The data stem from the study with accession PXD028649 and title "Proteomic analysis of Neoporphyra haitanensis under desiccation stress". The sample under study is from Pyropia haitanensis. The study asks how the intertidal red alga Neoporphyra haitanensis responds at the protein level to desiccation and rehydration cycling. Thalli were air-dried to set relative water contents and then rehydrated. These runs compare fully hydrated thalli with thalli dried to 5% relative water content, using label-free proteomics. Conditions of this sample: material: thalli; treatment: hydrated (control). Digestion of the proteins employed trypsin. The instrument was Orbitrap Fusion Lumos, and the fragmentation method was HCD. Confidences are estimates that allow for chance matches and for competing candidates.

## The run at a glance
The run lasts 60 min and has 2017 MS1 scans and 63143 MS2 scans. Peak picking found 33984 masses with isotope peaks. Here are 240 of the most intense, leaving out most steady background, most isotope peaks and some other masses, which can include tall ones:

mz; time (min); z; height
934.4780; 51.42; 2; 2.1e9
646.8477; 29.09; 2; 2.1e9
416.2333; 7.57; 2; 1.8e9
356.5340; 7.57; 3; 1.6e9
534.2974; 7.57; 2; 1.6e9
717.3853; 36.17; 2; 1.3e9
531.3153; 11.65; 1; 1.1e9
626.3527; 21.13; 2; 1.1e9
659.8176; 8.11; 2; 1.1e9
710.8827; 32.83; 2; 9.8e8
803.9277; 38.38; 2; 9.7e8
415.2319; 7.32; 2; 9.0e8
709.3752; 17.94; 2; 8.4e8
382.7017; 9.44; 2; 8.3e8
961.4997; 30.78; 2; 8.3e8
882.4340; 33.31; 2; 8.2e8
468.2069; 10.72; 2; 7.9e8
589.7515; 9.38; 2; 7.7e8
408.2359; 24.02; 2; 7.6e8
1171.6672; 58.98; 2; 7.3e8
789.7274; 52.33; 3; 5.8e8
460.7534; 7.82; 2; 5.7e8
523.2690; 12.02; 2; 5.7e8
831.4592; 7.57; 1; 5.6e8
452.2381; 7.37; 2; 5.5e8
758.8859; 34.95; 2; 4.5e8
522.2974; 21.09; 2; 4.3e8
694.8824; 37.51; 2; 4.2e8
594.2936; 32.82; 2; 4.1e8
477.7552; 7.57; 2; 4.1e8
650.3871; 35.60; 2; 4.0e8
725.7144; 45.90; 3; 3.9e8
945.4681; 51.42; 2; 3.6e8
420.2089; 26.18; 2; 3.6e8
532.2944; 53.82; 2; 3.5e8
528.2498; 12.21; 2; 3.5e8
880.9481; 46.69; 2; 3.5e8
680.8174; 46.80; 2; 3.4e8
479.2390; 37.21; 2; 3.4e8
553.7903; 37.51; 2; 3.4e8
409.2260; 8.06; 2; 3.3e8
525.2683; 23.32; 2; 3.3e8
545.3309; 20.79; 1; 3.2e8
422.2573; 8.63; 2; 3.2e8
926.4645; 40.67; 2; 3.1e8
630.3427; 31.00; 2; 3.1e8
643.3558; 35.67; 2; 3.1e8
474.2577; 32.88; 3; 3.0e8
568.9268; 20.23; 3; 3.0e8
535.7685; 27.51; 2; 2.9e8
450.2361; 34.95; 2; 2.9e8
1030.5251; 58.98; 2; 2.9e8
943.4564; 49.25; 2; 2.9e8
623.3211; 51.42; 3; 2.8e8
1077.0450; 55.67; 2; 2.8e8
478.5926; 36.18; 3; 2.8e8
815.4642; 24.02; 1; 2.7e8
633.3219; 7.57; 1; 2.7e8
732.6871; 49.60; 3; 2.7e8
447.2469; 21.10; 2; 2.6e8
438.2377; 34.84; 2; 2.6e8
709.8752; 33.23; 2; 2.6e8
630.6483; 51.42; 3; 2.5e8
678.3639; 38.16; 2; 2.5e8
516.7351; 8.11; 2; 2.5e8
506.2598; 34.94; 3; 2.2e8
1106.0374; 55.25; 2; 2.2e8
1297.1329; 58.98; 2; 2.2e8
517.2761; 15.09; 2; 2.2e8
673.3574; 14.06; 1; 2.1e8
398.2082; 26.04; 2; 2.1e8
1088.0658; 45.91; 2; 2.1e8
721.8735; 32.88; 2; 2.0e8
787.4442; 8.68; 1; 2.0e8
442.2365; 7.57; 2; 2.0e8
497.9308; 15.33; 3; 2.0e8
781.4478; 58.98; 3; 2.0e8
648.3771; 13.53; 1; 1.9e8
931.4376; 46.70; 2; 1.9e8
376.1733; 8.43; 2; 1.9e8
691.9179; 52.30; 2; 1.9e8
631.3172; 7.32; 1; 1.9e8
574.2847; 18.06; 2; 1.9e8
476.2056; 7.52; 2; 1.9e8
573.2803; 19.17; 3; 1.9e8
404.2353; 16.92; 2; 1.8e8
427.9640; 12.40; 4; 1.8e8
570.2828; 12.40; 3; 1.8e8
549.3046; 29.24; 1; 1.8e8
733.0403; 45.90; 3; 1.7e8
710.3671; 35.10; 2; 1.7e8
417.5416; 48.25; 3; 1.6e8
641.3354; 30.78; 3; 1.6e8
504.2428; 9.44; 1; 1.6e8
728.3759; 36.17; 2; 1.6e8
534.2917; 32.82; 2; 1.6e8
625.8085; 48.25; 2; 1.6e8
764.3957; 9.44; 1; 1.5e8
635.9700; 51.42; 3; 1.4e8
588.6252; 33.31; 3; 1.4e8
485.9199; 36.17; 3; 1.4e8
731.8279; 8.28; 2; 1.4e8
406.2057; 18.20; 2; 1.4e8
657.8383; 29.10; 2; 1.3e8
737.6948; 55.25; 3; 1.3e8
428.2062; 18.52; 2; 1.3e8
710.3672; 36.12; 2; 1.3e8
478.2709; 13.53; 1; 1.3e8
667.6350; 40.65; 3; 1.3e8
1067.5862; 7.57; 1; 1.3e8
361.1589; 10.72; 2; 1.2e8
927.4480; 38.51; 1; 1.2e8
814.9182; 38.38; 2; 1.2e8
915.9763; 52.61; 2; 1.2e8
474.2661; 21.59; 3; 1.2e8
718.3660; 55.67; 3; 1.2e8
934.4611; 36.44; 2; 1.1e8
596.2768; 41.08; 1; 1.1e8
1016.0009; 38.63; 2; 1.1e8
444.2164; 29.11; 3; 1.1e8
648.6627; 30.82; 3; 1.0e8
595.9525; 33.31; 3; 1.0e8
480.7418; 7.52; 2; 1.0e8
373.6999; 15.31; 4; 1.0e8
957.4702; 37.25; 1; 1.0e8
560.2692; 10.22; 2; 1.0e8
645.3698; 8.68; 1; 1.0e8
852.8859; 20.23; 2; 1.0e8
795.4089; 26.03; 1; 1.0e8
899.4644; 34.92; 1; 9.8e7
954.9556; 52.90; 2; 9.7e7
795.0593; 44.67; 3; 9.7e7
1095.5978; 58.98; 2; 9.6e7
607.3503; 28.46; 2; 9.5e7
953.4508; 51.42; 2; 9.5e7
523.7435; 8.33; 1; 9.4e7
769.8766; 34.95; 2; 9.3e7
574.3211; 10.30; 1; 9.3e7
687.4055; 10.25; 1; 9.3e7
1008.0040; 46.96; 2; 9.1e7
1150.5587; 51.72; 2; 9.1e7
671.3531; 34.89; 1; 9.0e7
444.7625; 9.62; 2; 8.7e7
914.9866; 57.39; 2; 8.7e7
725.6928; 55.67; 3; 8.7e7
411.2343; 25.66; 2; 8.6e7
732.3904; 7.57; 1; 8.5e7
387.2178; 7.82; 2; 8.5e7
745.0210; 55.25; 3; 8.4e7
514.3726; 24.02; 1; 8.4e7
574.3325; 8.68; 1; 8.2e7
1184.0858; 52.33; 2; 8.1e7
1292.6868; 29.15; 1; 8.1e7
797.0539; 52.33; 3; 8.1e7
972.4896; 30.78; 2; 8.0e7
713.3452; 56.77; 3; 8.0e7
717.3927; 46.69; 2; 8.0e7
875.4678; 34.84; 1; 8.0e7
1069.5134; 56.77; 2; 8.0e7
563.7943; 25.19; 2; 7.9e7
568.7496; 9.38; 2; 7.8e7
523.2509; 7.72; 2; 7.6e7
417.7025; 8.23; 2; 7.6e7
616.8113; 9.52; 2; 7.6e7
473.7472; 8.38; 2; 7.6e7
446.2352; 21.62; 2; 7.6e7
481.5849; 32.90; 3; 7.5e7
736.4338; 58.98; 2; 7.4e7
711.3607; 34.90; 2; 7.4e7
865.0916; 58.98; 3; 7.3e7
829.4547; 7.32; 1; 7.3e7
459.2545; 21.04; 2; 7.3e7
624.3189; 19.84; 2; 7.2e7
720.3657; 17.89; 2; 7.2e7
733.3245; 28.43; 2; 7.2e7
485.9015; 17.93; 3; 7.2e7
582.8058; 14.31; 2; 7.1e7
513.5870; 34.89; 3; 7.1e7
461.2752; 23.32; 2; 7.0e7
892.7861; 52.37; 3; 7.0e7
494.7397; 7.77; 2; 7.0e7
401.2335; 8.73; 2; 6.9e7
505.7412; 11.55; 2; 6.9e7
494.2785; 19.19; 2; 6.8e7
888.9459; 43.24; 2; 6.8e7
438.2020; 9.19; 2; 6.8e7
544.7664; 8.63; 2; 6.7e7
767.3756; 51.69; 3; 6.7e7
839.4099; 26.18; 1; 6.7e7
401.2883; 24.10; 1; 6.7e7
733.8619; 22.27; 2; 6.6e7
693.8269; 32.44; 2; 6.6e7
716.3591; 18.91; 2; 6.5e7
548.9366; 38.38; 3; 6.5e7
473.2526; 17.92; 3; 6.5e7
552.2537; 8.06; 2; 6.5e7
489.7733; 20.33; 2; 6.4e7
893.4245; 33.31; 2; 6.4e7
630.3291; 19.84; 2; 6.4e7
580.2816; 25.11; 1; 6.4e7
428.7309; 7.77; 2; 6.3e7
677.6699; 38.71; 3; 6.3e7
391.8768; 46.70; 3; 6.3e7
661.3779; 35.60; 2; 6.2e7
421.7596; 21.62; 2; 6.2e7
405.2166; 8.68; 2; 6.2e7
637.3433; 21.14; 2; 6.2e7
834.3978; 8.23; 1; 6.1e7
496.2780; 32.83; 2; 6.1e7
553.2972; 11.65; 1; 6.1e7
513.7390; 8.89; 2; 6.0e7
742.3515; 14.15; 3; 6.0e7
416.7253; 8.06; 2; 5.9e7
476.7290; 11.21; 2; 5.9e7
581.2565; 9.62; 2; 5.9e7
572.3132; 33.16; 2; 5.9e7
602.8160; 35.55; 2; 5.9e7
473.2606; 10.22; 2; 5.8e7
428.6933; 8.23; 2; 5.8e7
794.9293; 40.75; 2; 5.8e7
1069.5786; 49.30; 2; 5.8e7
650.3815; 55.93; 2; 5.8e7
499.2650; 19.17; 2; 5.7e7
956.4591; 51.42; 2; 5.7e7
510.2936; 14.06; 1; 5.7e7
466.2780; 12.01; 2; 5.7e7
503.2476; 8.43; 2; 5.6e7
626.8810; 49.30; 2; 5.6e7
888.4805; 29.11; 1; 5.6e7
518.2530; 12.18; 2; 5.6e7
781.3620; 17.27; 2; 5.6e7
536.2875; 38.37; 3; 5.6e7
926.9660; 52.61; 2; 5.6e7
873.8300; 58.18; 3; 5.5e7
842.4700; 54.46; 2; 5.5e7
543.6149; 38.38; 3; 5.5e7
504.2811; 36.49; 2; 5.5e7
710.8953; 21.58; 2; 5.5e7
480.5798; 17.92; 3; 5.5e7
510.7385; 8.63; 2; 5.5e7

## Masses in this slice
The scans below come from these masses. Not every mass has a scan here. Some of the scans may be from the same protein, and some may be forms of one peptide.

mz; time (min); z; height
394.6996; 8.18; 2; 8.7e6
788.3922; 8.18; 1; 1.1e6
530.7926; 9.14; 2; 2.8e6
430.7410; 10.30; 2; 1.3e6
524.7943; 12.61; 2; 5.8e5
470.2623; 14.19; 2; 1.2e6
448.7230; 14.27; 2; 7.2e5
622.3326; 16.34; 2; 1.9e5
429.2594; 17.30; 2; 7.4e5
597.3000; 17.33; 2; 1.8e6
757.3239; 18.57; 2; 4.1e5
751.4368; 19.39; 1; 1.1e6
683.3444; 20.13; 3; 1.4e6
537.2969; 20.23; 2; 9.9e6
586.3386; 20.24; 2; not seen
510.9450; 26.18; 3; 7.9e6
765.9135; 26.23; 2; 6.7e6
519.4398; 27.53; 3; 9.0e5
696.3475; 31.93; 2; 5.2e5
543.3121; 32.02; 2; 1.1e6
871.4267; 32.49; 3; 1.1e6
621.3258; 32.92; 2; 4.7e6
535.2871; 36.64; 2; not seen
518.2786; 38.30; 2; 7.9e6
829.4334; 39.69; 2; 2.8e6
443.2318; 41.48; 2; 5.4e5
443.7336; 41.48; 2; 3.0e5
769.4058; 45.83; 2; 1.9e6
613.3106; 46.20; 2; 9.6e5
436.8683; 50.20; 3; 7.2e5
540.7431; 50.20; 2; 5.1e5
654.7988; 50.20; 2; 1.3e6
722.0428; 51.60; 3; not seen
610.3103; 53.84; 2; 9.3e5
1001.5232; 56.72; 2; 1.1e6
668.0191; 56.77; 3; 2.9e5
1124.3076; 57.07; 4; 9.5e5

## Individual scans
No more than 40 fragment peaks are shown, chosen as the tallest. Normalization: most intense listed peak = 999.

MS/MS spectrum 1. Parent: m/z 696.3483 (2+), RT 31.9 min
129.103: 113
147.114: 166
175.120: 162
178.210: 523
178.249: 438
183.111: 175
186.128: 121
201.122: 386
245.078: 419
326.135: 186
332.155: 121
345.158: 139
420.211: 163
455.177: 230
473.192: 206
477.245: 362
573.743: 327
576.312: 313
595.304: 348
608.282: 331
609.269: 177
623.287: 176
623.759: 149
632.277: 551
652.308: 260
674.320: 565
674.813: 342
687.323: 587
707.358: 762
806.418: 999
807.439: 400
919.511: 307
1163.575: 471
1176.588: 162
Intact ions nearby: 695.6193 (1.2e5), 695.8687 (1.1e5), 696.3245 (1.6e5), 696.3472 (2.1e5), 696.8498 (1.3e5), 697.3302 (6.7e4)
Interpretation: EVDEIVMVGGSTR - 99%
Peak assignments:
y(8): 806.42
y(7): 707.36
y(11): 1163.58
a(2): 201.12
y(5): 477.25
y(6): 576.31
y(9): 919.51
b(4)-H2O: 455.18
b(4): 473.19
b(3)-H2O: 326.14
y(1): 175.12

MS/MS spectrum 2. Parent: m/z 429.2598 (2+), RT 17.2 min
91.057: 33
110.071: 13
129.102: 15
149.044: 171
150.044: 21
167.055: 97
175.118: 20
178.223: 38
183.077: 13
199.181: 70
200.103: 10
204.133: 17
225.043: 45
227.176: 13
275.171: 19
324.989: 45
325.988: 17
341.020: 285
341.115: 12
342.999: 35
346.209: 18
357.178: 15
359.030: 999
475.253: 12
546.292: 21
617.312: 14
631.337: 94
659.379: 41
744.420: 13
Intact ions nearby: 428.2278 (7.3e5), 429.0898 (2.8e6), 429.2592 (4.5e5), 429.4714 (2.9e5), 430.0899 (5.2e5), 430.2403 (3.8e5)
Interpretation: LIGVEAAGK - 90%
Peak assignments:
y(7): 631.34
a(2): 199.18
y(3): 275.17
y(4): 346.21
y(2): 204.13
y(1)-H2O: 129.10
b(2): 227.18
y(8): 744.42
y(5): 475.25

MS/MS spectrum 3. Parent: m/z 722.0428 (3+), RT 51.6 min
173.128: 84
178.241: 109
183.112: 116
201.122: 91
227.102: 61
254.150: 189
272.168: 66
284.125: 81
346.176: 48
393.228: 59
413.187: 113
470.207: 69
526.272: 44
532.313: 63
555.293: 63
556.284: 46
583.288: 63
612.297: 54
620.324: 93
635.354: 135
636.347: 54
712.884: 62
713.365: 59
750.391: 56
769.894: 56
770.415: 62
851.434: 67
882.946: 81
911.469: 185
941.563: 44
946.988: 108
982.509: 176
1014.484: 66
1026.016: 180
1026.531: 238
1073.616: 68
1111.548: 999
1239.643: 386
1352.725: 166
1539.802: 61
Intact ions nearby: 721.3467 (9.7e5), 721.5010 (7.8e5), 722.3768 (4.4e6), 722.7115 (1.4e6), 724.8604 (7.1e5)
Interpretation: LSAAGPEWIKPYTDLEFAR - 99%
Peak assignments:
y(9): 1111.55
y(10): 1239.64
b(3)-H2O: 254.15
y(15)++: 911.47
y(18)++: 1026.02
y(17)++: 982.51
y(11): 1352.73
y(5): 635.35
b(2)-H2O: 183.11
internal PEW: 413.19
y(16)++: 946.99
y(10)++: 620.32
b(2): 201.12
a(2): 173.13
y(14)++: 882.95
internal GPE: 284.13
internal GPEW: 470.21
y(7): 851.43
y(8): 1014.48
internal PE: 227.10
y(3): 393.23
y(6): 750.39
y(12)++: 769.89
y(9)++: 556.28
internal PEWI: 526.27

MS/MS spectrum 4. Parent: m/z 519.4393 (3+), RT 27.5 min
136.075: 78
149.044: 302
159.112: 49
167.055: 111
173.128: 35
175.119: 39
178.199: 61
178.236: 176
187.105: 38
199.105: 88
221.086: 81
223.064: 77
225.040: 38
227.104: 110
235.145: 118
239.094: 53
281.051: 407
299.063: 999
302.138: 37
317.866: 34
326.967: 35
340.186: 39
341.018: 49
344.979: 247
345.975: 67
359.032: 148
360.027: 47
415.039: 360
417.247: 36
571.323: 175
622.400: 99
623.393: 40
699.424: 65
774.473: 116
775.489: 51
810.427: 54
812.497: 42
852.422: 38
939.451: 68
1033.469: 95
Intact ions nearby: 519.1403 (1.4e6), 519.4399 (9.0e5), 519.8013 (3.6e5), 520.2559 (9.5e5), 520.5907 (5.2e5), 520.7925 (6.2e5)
Interpretation: no reliable match

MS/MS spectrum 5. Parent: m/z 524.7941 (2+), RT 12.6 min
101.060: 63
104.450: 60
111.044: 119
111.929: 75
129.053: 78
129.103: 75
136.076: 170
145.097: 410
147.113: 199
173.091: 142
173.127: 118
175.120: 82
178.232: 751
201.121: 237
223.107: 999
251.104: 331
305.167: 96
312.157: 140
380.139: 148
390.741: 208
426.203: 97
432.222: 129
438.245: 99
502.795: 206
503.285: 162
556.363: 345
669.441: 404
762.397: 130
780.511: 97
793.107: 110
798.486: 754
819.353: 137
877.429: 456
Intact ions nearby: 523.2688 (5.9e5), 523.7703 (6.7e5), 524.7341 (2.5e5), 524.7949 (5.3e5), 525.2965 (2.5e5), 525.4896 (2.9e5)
Interpretation: SYELGRPVK - 70%
Peak assignments:
a(2): 223.11
y(7): 798.49
y(6): 669.44
y(5): 556.36
b(2): 251.10
y(7)-H2O++: 390.74
y(1): 147.11
immonium Y: 136.08
b(3): 380.14
y(1)-H2O: 129.10

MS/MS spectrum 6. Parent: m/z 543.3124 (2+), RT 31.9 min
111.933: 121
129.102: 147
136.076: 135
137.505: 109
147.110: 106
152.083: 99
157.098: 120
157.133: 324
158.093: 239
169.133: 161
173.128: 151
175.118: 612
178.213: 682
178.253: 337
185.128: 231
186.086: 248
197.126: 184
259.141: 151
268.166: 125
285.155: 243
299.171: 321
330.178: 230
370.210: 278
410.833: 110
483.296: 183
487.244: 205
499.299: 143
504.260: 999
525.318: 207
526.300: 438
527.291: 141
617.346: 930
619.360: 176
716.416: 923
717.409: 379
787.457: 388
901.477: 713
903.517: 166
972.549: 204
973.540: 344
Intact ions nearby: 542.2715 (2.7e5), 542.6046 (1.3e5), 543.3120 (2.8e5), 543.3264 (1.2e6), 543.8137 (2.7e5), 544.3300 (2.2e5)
Interpretation: LANAVLPTMR - 99%
Peak assignments:
y(4): 504.26
y(5): 617.35
y(6): 716.42
y(8): 901.48
y(1): 175.12
y(7): 787.46
a(2): 157.13
b(3): 299.17
b(4): 370.21
internal AN: 186.09
internal NAV: 285.16
y(1)-NH3: 158.09
b(2): 185.13

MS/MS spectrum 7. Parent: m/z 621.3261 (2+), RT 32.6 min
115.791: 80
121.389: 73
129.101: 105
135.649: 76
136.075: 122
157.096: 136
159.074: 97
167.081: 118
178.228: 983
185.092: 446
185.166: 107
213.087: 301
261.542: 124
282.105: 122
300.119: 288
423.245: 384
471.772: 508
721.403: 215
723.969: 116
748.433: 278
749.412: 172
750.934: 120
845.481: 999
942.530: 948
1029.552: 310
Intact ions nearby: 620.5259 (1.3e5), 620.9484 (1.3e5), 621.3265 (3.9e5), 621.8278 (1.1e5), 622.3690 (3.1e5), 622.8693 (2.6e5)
Interpretation: DPSPPPLEYVK - 90%
Peak assignments:
y(7): 845.48
y(8): 942.53
y(8)++: 471.77
a(2): 185.09
y(7)++: 423.25
y(9): 1029.55
b(2): 213.09
b(3): 300.12
y(6): 748.43
immonium Y: 136.08
b(3)-H2O: 282.11
y(1)-H2O: 129.10

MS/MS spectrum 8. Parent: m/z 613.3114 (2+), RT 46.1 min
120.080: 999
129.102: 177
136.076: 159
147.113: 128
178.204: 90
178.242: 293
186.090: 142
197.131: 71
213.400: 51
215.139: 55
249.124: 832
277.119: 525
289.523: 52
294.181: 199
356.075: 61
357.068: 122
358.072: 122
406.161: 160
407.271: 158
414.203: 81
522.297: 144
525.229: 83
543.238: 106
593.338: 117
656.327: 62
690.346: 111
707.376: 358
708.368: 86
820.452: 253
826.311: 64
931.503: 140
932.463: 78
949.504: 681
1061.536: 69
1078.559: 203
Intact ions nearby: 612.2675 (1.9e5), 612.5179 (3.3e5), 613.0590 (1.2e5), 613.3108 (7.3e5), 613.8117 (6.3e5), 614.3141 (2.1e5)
Interpretation: FEELNADLFK - 99%
Peak assignments:
immonium F: 120.08
a(2): 249.12
y(8): 949.50
b(2): 277.12
y(6): 707.38
y(7): 820.45
y(9): 1078.56
y(2): 294.18
y(1)-H2O: 129.10
b(3): 406.16
y(3): 407.27
y(4): 522.30
internal NA: 186.09
y(8)-H2O: 931.50
y(1): 147.11
y(5): 593.34
y(6)-NH3: 690.35
internal LNAD: 414.20
y(8)-NH3: 932.46
y(9)-NH3: 1061.54

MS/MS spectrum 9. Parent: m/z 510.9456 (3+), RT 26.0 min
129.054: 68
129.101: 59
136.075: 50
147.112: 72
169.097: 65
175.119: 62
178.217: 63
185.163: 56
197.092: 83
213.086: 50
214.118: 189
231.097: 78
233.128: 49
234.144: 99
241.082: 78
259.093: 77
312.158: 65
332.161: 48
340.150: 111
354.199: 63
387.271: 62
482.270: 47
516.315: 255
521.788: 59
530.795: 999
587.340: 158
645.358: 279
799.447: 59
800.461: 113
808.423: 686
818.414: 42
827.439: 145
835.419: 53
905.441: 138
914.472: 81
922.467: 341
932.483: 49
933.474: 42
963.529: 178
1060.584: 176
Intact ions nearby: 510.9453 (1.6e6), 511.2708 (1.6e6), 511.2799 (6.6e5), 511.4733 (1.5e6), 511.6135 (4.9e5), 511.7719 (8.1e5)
Interpretation: EEVLPYERPALSK - 99%
Peak assignments:
y(9)++: 530.80
y(8): 963.53
y(9): 1060.58
y(10)++: 587.34
y(7): 800.46
b(3)-H2O: 340.15
y(2): 234.14
b(2)-H2O: 241.08
a(2): 231.10
b(2): 259.09
y(1): 147.11
internal PA: 169.10
y(1)-H2O: 129.10
y(9)-H2O++: 521.79
immonium Y: 136.08
y(8)++: 482.27

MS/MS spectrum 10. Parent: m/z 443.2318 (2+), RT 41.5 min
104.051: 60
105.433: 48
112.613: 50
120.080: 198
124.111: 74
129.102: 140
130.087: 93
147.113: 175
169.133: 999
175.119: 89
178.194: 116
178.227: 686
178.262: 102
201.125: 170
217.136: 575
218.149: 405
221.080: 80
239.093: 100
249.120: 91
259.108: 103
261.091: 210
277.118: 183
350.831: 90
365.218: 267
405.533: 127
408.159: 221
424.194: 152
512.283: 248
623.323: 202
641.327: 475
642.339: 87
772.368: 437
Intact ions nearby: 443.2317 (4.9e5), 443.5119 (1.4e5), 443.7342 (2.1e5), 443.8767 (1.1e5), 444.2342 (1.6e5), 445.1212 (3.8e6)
Interpretation: LMEFFAK - 98%
Peak assignments:
a(2): 217.14
y(5): 641.33
y(6): 772.37
y(2): 218.15
y(3): 365.22
y(4): 512.28
internal MEF: 408.16
internal ME: 261.09
y(5)-H2O: 623.32
immonium F: 120.08
internal EF: 277.12
y(1): 147.11
y(2)-NH3: 201.13
y(1)-H2O: 129.10
internal EF-H2O: 259.11
y(1)-NH3: 130.09
internal EF-CO: 249.12
immonium M: 104.05

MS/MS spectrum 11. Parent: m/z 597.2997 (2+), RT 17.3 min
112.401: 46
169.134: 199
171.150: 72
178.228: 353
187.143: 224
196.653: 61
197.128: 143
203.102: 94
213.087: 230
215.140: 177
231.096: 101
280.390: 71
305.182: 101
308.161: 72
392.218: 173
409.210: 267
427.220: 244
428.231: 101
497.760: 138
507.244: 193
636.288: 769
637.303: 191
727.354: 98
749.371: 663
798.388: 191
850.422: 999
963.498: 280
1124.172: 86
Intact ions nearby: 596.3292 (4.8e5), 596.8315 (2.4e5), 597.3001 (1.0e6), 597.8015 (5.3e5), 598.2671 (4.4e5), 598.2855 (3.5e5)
Interpretation: ETITIEDSTGK - 99%
Peak assignments:
y(8): 850.42
y(6): 636.29
y(7): 749.37
y(9): 963.50
b(4)-H2O: 427.22
b(2)-H2O: 213.09
internal TI-CO: 187.14
y(5): 507.24
internal TI: 215.14
y(4): 392.22
internal TI-H2O: 197.13
b(2): 231.10
y(3): 305.18
a(2): 203.10

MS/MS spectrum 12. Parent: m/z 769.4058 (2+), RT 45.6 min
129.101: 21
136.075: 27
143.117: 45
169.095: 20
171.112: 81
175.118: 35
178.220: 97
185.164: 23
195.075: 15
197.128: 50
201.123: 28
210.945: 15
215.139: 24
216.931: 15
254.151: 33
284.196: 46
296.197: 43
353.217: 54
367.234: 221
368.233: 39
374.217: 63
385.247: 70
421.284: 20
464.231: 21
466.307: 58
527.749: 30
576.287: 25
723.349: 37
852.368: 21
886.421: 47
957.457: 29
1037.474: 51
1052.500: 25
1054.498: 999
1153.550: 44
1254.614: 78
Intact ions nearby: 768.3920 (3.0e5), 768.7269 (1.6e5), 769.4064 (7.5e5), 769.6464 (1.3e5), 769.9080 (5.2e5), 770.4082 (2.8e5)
Interpretation: AVITVPAYFSDAQR - 99%
Peak assignments:
y(9): 1054.50
b(4)-H2O: 367.23
b(2): 171.11
y(11): 1254.61
b(4): 385.25
y(3): 374.22
b(5)-H2O: 466.31
y(9)-NH3: 1037.47
internal VP: 197.13
y(7): 886.42
b(3): 284.20
a(2): 143.12
y(10): 1153.55
y(6): 723.35
y(1): 175.12
y(9)++: 527.75
y(8): 957.46
internal TV: 201.12
immonium Y: 136.08
internal IT: 215.14

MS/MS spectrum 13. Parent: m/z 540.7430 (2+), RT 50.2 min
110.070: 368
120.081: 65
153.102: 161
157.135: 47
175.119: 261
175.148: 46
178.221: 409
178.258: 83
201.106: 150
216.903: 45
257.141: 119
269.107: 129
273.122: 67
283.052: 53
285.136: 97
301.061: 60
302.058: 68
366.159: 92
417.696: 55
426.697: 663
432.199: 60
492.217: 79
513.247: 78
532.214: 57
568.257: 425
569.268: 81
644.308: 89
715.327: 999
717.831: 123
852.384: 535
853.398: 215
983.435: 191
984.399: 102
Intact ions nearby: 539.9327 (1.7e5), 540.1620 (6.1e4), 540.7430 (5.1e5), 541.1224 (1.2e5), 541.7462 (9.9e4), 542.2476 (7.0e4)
Interpretation: PMHFFMDR - 99%
Peak assignments:
y(5): 715.33
y(6)++: 426.70
y(6): 852.38
y(4): 568.26
immonium H: 110.07
y(1): 175.12
y(7): 983.44
a(2): 201.11
internal MH: 269.11
internal HF-CO: 257.14
internal HF: 285.14
b(3): 366.16
y(7)++: 492.22
y(2)-NH3: 273.12
immonium F: 120.08
y(6)-H2O++: 417.70

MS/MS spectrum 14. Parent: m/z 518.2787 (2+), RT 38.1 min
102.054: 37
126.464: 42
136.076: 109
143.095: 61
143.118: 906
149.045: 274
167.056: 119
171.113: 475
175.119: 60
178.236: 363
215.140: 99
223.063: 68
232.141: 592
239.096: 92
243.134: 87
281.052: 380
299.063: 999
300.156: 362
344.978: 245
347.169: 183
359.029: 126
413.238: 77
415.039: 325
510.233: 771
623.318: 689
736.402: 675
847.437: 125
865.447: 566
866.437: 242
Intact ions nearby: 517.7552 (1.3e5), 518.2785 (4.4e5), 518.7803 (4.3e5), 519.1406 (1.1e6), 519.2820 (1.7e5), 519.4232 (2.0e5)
Interpretation: GIELLYDGR - 99%
Peak assignments:
a(2): 143.12
y(4): 510.23
y(5): 623.32
y(6): 736.40
y(2): 232.14
y(7): 865.45
b(2): 171.11
b(3): 300.16
y(3): 347.17
y(7)-H2O: 847.44
immonium Y: 136.08
internal IE-CO: 215.14
internal IE: 243.13
b(4): 413.24
y(1): 175.12
immonium E: 102.05

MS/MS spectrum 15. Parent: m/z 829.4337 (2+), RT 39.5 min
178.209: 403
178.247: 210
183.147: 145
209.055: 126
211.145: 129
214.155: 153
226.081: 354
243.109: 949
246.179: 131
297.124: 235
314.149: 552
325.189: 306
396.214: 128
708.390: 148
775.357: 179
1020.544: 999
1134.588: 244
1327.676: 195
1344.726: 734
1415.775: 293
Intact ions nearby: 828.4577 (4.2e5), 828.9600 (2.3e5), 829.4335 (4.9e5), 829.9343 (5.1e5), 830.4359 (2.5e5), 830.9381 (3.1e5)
Interpretation: NQAPLNPTNTVFDVK - 90%
Peak assignments:
y(9): 1020.54
b(2): 243.11
y(12): 1344.73
b(3): 314.15
b(2)-NH3: 226.08
internal PLN: 325.19
y(13): 1415.78
y(10): 1134.59
b(3)-NH3: 297.12
y(12)-NH3: 1327.68
y(6): 708.39
y(2): 246.18
internal PL: 211.15

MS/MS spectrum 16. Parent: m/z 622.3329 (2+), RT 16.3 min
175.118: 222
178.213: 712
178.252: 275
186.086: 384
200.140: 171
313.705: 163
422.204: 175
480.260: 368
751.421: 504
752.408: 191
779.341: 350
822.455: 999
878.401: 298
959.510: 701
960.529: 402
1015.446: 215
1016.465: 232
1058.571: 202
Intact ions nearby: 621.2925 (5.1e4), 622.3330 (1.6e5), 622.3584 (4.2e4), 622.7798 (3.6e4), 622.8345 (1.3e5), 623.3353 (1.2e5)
Interpretation: GQVHATNITFR - 99%
Peak assignments:
y(7): 822.46
y(8): 959.51
y(6): 751.42
b(2): 186.09
y(8)++: 480.26
y(1): 175.12
y(9): 1058.57

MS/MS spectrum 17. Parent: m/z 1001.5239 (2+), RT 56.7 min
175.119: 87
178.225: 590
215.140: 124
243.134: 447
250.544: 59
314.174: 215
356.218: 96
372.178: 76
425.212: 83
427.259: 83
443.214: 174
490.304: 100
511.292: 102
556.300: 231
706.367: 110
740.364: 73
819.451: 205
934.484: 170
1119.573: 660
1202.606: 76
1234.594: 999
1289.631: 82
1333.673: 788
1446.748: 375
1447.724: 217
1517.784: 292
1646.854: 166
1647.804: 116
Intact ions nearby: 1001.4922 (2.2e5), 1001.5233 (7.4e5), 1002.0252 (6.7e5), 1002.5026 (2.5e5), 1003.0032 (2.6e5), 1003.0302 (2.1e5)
Interpretation: IEIEALVDGQDLSETLTR - 99%
Peak assignments:
y(11): 1234.59
y(12): 1333.67
y(10): 1119.57
b(2): 243.13
y(13): 1446.75
y(14): 1517.78
b(5): 556.30
internal IEA: 314.17
y(7): 819.45
internal EIEA: 443.21
y(8): 934.48
y(15): 1646.85
a(2): 215.14
y(6): 706.37
y(4): 490.30
b(3): 356.22
y(1): 175.12
internal IEAL: 427.26
internal EIE: 372.18

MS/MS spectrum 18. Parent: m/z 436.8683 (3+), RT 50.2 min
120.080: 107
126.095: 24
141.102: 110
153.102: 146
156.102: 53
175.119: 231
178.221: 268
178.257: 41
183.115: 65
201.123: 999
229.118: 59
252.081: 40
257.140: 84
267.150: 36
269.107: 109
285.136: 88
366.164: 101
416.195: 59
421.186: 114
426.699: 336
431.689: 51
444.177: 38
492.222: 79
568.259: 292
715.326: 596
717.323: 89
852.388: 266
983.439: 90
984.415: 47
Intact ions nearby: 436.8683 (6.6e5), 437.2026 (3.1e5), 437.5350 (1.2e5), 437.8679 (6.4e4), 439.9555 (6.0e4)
Relative to scan 13, this peptide measures about 228.11 Da heavier. The two peak together, so the shorter may have broken off the longer in the ion source. The peaks in common include that scan's y(1), y(4), y(5), y(6), y(6)++, y(7) and y(7)++.
Interpretation: DLPMHFFMDR - 99%
Peak assignments:
a(2): 201.12
y(5): 715.33
y(6)++: 426.70
y(4): 568.26
y(6): 852.39
y(1): 175.12
y(3): 421.19
internal MH: 269.11
immonium F: 120.08
internal PMH: 366.16
y(7): 983.44
internal HF: 285.14
internal HF-CO: 257.14
y(7)++: 492.22
b(2): 229.12

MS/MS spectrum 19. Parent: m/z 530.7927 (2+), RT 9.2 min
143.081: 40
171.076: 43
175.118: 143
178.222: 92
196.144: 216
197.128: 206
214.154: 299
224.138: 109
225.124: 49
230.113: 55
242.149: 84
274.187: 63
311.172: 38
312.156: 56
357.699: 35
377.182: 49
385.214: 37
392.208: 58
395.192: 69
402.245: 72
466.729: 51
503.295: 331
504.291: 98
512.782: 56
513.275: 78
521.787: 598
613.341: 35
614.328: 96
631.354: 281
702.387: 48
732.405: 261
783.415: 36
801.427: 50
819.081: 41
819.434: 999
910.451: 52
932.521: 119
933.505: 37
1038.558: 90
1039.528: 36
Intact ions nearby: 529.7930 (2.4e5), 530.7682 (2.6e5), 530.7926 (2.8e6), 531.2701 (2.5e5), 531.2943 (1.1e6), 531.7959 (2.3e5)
Interpretation: QLSTQTQVR - 99%
Peak assignments:
y(7): 819.43
precursor-H2O++: 521.79
y(4): 503.30
a(2): 214.15
y(5): 631.35
y(6): 732.41
y(1): 175.12
y(8): 932.52
b(2)-H2O: 224.14
y(5)-NH3: 614.33
b(2): 242.15
y(3): 402.25
y(2): 274.19
b(3)-NH3: 312.16
internal TQ: 230.11
y(7)-H2O: 801.43
b(2)-NH3: 225.12
b(3)-H2O: 311.17
y(3)-NH3: 385.21
y(6)-H2O++: 357.70
y(5)-H2O: 613.34

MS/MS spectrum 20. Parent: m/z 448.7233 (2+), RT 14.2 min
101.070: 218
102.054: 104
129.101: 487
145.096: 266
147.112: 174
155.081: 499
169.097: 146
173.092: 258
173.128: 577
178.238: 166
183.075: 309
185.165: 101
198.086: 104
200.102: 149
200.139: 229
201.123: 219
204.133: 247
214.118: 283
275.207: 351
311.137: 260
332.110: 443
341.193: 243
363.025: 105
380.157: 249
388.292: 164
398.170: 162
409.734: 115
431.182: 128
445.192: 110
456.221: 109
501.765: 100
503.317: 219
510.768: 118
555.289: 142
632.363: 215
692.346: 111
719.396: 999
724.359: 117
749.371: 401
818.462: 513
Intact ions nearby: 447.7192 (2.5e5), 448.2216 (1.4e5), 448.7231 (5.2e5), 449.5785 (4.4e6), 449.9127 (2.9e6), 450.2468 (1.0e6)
Interpretation: TAEDYLGK - 90%
Peak assignments:
b(2)-H2O: 155.08
y(1)-H2O: 129.10
a(2): 145.10
b(2): 173.09
y(2): 204.13
y(1): 147.11
y(6): 724.36
immonium E: 102.05

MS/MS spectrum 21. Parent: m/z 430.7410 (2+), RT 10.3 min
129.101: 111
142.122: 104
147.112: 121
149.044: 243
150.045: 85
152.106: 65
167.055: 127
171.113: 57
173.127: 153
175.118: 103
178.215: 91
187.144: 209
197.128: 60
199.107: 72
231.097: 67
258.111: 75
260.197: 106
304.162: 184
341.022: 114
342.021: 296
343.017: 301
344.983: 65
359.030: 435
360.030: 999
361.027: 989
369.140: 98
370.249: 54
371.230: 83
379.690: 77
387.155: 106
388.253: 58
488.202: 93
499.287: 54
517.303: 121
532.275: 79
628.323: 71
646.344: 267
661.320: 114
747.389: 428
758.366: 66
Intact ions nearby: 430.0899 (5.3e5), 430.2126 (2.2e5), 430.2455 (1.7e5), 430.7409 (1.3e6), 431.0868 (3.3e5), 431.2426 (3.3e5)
Interpretation: LTEEQIK - 99%
Peak assignments:
y(6): 747.39
y(5): 646.34
a(2): 187.14
y(1): 147.11
y(4): 517.30
y(1)-H2O: 129.10
y(2): 260.20
internal TEEQ: 488.20
y(3)-NH3: 371.23
y(5)-H2O: 628.32
b(2)-H2O: 197.13
y(3): 388.25
y(4)-H2O: 499.29

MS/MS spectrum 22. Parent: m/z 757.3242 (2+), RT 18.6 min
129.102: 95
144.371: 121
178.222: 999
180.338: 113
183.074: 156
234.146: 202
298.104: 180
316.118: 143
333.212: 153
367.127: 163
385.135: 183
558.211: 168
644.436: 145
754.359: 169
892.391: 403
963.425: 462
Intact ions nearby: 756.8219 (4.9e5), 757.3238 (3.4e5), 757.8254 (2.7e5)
Interpretation: EADSFADEDAEVSK at M+1 - 90%
Peak assignments:
y(9): 963.43
y(8): 892.39
y(2): 234.15
b(4)-H2O: 385.14
b(3)-H2O: 298.10
b(2)-H2O: 183.07
y(3): 333.21
b(3): 316.12
y(1)-H2O: 129.10

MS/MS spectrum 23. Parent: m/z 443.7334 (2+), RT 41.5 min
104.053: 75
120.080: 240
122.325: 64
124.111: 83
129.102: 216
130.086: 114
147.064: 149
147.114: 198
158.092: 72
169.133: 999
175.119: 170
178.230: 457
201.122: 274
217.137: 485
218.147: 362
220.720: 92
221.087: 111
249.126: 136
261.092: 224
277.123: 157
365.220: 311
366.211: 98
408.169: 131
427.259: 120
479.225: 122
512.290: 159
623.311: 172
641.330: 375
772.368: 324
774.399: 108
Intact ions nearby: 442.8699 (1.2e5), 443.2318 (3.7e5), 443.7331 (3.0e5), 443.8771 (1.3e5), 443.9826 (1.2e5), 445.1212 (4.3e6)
Interpretation: LMEFFAK at M+1 - 99%
Peak assignments:
a(2): 217.14
y(5): 641.33
y(2): 218.15
y(6): 772.37
y(3): 365.22
y(2)-NH3: 201.12
immonium F: 120.08
internal ME: 261.09
y(1)-H2O: 129.10
y(1): 147.11
y(5)-H2O: 623.31
y(4): 512.29
y(1)-NH3: 130.09
immonium M: 104.05

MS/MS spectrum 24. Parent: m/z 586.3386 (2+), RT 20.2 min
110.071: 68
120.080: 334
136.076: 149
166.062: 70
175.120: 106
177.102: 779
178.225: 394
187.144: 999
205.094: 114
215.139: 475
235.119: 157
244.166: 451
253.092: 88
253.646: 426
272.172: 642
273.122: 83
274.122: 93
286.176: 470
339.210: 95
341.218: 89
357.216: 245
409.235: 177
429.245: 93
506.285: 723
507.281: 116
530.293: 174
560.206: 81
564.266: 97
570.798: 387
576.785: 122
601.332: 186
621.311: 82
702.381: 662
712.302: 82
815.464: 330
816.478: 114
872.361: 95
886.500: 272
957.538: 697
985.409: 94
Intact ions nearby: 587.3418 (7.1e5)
Interpretation: TLAAITATGQPK - 99%
Peak assignments:
a(2): 187.14
y(10): 957.54
y(7): 702.38
b(2): 215.14
b(3): 286.18
y(2): 244.17
y(8): 815.46
y(9): 886.50
b(4): 357.22
y(6): 601.33
y(5): 530.29
y(4): 429.25

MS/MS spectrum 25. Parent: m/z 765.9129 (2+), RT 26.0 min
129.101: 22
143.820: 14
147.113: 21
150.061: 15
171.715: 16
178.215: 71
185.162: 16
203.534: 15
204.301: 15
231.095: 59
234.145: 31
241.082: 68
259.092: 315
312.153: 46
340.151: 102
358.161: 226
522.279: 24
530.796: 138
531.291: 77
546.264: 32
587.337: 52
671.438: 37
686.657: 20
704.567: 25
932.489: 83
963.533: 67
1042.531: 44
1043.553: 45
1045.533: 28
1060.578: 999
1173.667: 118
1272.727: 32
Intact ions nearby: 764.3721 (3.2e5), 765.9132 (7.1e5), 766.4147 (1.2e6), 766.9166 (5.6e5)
The same neutral mass as scan 9, in a different charge state and at about the same time. The peaks in common include scan 9's b(2), y(1), y(2), y(8), y(9), y(9)++ and y(10)++.
Interpretation: EEVLPYERPALSK - 99%
Peak assignments:
y(9): 1060.58
b(2): 259.09
b(3): 358.16
y(9)++: 530.80
y(10): 1173.67
b(3)-H2O: 340.15
b(2)-H2O: 241.08
y(8): 963.53
a(2): 231.10
y(10)++: 587.34
y(9)-NH3: 1043.55
y(11): 1272.73
internal PYER: 546.26
y(2): 234.15
y(9)-NH3++: 522.28
y(1)-H2O: 129.10
y(1): 147.11

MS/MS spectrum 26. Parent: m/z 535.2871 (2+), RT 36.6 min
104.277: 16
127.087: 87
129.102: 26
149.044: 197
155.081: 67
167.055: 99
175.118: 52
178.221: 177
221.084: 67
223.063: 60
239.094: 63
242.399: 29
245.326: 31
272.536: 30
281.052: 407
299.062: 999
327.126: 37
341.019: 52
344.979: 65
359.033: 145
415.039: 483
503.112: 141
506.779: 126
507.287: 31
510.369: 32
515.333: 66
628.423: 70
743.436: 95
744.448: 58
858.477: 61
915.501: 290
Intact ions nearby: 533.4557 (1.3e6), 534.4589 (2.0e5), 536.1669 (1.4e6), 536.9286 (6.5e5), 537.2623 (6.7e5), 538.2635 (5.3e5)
Interpretation: GPGDDLNLLR - 99%
Peak assignments:
y(8): 915.50
y(9)++: 506.78
y(6): 743.44
a(2): 127.09
y(5): 628.42
b(2): 155.08
y(4): 515.33
y(7): 858.48
y(1): 175.12
b(4): 327.13

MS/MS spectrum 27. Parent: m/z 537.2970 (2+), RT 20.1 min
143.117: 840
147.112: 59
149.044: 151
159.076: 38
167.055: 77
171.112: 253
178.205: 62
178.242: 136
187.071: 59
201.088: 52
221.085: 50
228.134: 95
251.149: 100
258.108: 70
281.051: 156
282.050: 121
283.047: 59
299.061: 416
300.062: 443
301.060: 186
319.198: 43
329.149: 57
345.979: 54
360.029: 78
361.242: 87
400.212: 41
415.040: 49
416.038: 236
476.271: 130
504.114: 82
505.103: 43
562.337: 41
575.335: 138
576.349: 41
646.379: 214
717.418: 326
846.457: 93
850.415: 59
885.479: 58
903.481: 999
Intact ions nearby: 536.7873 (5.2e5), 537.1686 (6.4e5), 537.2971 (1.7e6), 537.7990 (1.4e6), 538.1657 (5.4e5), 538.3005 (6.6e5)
Interpretation: AVGEAAVDTLK - 99%
Peak assignments:
y(9): 903.48
a(2): 143.12
y(7): 717.42
b(2): 171.11
y(6): 646.38
y(5): 575.34
y(4): 476.27
b(3): 228.13
y(8): 846.46
y(3): 361.24
internal GEA: 258.11
internal GE: 187.07
y(1): 147.11
y(9)-H2O: 885.48
internal EA: 201.09
internal GE-CO: 159.08

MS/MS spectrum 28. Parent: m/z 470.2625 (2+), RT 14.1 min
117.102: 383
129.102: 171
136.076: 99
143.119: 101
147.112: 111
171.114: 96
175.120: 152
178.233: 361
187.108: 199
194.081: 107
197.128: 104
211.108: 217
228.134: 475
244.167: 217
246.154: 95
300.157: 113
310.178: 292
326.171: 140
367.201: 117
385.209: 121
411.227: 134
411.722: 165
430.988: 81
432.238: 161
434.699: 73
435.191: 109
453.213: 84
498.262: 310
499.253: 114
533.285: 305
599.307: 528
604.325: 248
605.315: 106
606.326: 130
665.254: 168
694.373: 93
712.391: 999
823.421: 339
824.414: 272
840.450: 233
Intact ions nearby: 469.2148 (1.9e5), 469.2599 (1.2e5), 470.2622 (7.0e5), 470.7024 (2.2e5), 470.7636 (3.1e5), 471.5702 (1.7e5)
Interpretation: VQLTSTYK - 99%
Peak assignments:
y(6): 712.39
y(5): 599.31
b(2): 228.13
y(7)-NH3: 823.42
y(4): 498.26
y(2): 310.18
y(7): 840.45
b(2)-NH3: 211.11
y(1)-H2O: 129.10
y(7)-H2O++: 411.72
y(3): 411.23
y(5)++: 300.16
y(1): 147.11
immonium Y: 136.08

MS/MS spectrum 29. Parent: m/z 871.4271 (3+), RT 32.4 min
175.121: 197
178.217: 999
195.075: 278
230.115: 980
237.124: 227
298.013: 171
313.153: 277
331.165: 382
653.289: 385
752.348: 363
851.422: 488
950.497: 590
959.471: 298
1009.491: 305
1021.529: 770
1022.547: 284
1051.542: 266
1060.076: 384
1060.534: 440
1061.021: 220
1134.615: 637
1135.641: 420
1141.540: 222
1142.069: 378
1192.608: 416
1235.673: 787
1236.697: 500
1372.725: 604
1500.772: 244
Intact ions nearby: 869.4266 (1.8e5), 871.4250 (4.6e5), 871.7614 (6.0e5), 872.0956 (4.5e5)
Interpretation: TQTYTTTSNNQHTLAVVVYEGER - 99%
Peak assignments:
b(2): 230.12
y(11): 1235.67
y(9): 1021.53
y(10): 1134.62
y(12): 1372.73
y(8): 950.50
y(7): 851.42
y(5): 653.29
b(3): 331.17
y(6): 752.35
y(18)++: 1009.49
b(3)-H2O: 313.15
y(13): 1500.77
y(20)++: 1141.54
y(1): 175.12

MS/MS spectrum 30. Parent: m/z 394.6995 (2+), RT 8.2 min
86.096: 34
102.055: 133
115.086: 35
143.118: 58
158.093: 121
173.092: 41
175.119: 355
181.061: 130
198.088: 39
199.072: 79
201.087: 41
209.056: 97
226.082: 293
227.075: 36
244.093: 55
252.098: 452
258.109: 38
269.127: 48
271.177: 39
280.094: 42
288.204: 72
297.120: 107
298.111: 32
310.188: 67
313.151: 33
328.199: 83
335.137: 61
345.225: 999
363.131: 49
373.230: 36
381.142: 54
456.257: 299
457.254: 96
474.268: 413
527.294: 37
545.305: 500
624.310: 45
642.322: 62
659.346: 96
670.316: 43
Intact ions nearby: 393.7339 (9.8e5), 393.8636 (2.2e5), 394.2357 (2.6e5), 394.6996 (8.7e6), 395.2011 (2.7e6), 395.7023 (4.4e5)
Interpretation: ENAEGLR - 99%
Peak assignments:
y(3): 345.23
y(5): 545.31
y(4): 474.27
y(1): 175.12
y(4)-H2O: 456.26
b(2)-H2O: 226.08
a(1): 102.06
y(1)-NH3: 158.09
b(3)-H2O: 297.12
y(6): 659.35
y(3)-NH3: 328.20
y(2): 288.20
y(6)-NH3: 642.32
b(2): 244.09
internal AE: 201.09
internal AE-CO: 173.09
y(2)-NH3: 271.18
internal AEG: 258.11
y(5)-H2O: 527.29
immonium L/I: 86.10

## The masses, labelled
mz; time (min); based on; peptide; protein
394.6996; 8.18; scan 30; ENAEGLR; Uncharacterized protein (A0ACC3BPG3)
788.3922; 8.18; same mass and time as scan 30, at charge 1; ENAEGLR; Uncharacterized protein (A0ACC3BPG3)
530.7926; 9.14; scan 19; QLSTQTQVR; Uncharacterized protein (A0ACC3BSY3)
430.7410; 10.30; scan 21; LTEEQIK; Uncharacterized protein (A0ACC3BSY3)
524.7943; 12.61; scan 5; SYELGRPVK (uncertain); Uncharacterized protein (A0ACC3CA53), if the peptide is right
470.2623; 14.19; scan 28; VQLTSTYK; Uncharacterized protein (A0ACC3BSY3)
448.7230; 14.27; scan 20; TAEDYLGK; Uncharacterized protein (A0ACC3BSY3)
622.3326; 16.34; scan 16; GQVHATNITFR; Uncharacterized protein (A0ACC3CA53)
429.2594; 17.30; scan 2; LIGVEAAGK; Uncharacterized protein (A0ACC3CK63)
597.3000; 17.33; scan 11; ETITIEDSTGK; Uncharacterized protein (A0ACC3BSY3)
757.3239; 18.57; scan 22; EADSFADEDAEVSK at M+1; Uncharacterized protein (A0ACC3BSY3)
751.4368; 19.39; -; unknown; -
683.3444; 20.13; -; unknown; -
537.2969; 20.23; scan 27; AVGEAAVDTLK; Uncharacterized protein (A0ACC3CI49)
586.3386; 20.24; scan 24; TLAAITATGQPK; Uncharacterized protein (A0ACC3C6Z7)
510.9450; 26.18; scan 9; EEVLPYERPALSK; Uncharacterized protein (A0ACC3BPG3)
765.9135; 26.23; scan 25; EEVLPYERPALSK; Uncharacterized protein (A0ACC3BPG3)
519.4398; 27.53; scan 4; unknown; -
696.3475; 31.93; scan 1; EVDEIVMVGGSTR; Uncharacterized protein (A0ACC3BSY3)
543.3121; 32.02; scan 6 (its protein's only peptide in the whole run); LANAVLPTMR; Uncharacterized protein (A0ACC3C172) (rests on one peptide)
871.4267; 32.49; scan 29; TQTYTTTSNNQHTLAVVVYEGER; Uncharacterized protein (A0ACC3BSY3)
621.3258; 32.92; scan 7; DPSPPPLEYVK; Uncharacterized protein (A0ACC3CA53)
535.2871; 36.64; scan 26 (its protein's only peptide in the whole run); GPGDDLNLLR; Uncharacterized protein (A0ACC3BX50) (rests on one peptide)
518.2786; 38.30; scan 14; GIELLYDGR; Uncharacterized protein (A0ACC3BPG3)
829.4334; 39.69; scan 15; NQAPLNPTNTVFDVK; Uncharacterized protein (A0ACC3BSY3)
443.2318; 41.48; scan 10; LMEFFAK; Uncharacterized protein (A0ACC3BSY3)
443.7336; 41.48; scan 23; LMEFFAK at M+1; Uncharacterized protein (A0ACC3BSY3)
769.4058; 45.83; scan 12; AVITVPAYFSDAQR; Uncharacterized protein (A0ACC3BSY3)
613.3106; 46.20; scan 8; FEELNADLFK; Uncharacterized protein (A0ACC3BSY3)
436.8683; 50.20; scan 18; DLPMHFFMDR; Uncharacterized protein (A0ACC3CA53)
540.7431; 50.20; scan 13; PMHFFMDR; Uncharacterized protein (A0ACC3CA53)
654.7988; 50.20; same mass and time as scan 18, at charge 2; DLPMHFFMDR; Uncharacterized protein (A0ACC3CA53)
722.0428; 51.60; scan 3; LSAAGPEWIKPYTDLEFAR; Uncharacterized protein (A0ACC3BQG2)
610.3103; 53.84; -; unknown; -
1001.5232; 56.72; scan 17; IEIEALVDGQDLSETLTR; Uncharacterized protein (A0ACC3BSY3)
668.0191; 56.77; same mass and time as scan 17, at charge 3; IEIEALVDGQDLSETLTR; Uncharacterized protein (A0ACC3BSY3)
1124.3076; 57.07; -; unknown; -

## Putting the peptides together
- Scans 1, 8, 10, 11, 12, 15, 17, 19, 20, 21, 22, 23, 28 and 29: 13 peptides of Uncharacterized protein (I4F81_003402, A0ACC3BSY3, Pyropia yezoensis). These scans cover residues 113-127, 186-193, 198-211, 291-297, 327-353, 356-365, 384-396, 477-499, 551-568, 573-586 and 603-610 of its 673 residues.
- Scans 7, 13, 16 and 18: 4 peptides of Uncharacterized protein (I4F81_009572, A0ACC3CA53, Pyropia yezoensis). These scans cover residues 92-102, 232-242 and 349-358 of its 426 residues. Scan 5 may belong here too.
- Scans 9, 14, 25 and 30: 3 peptides of Uncharacterized protein (I4F81_001982, A0ACC3BPG3, Pyropia yezoensis). These scans cover residues 91-103, 197-203 and 269-277 of its 481 residues.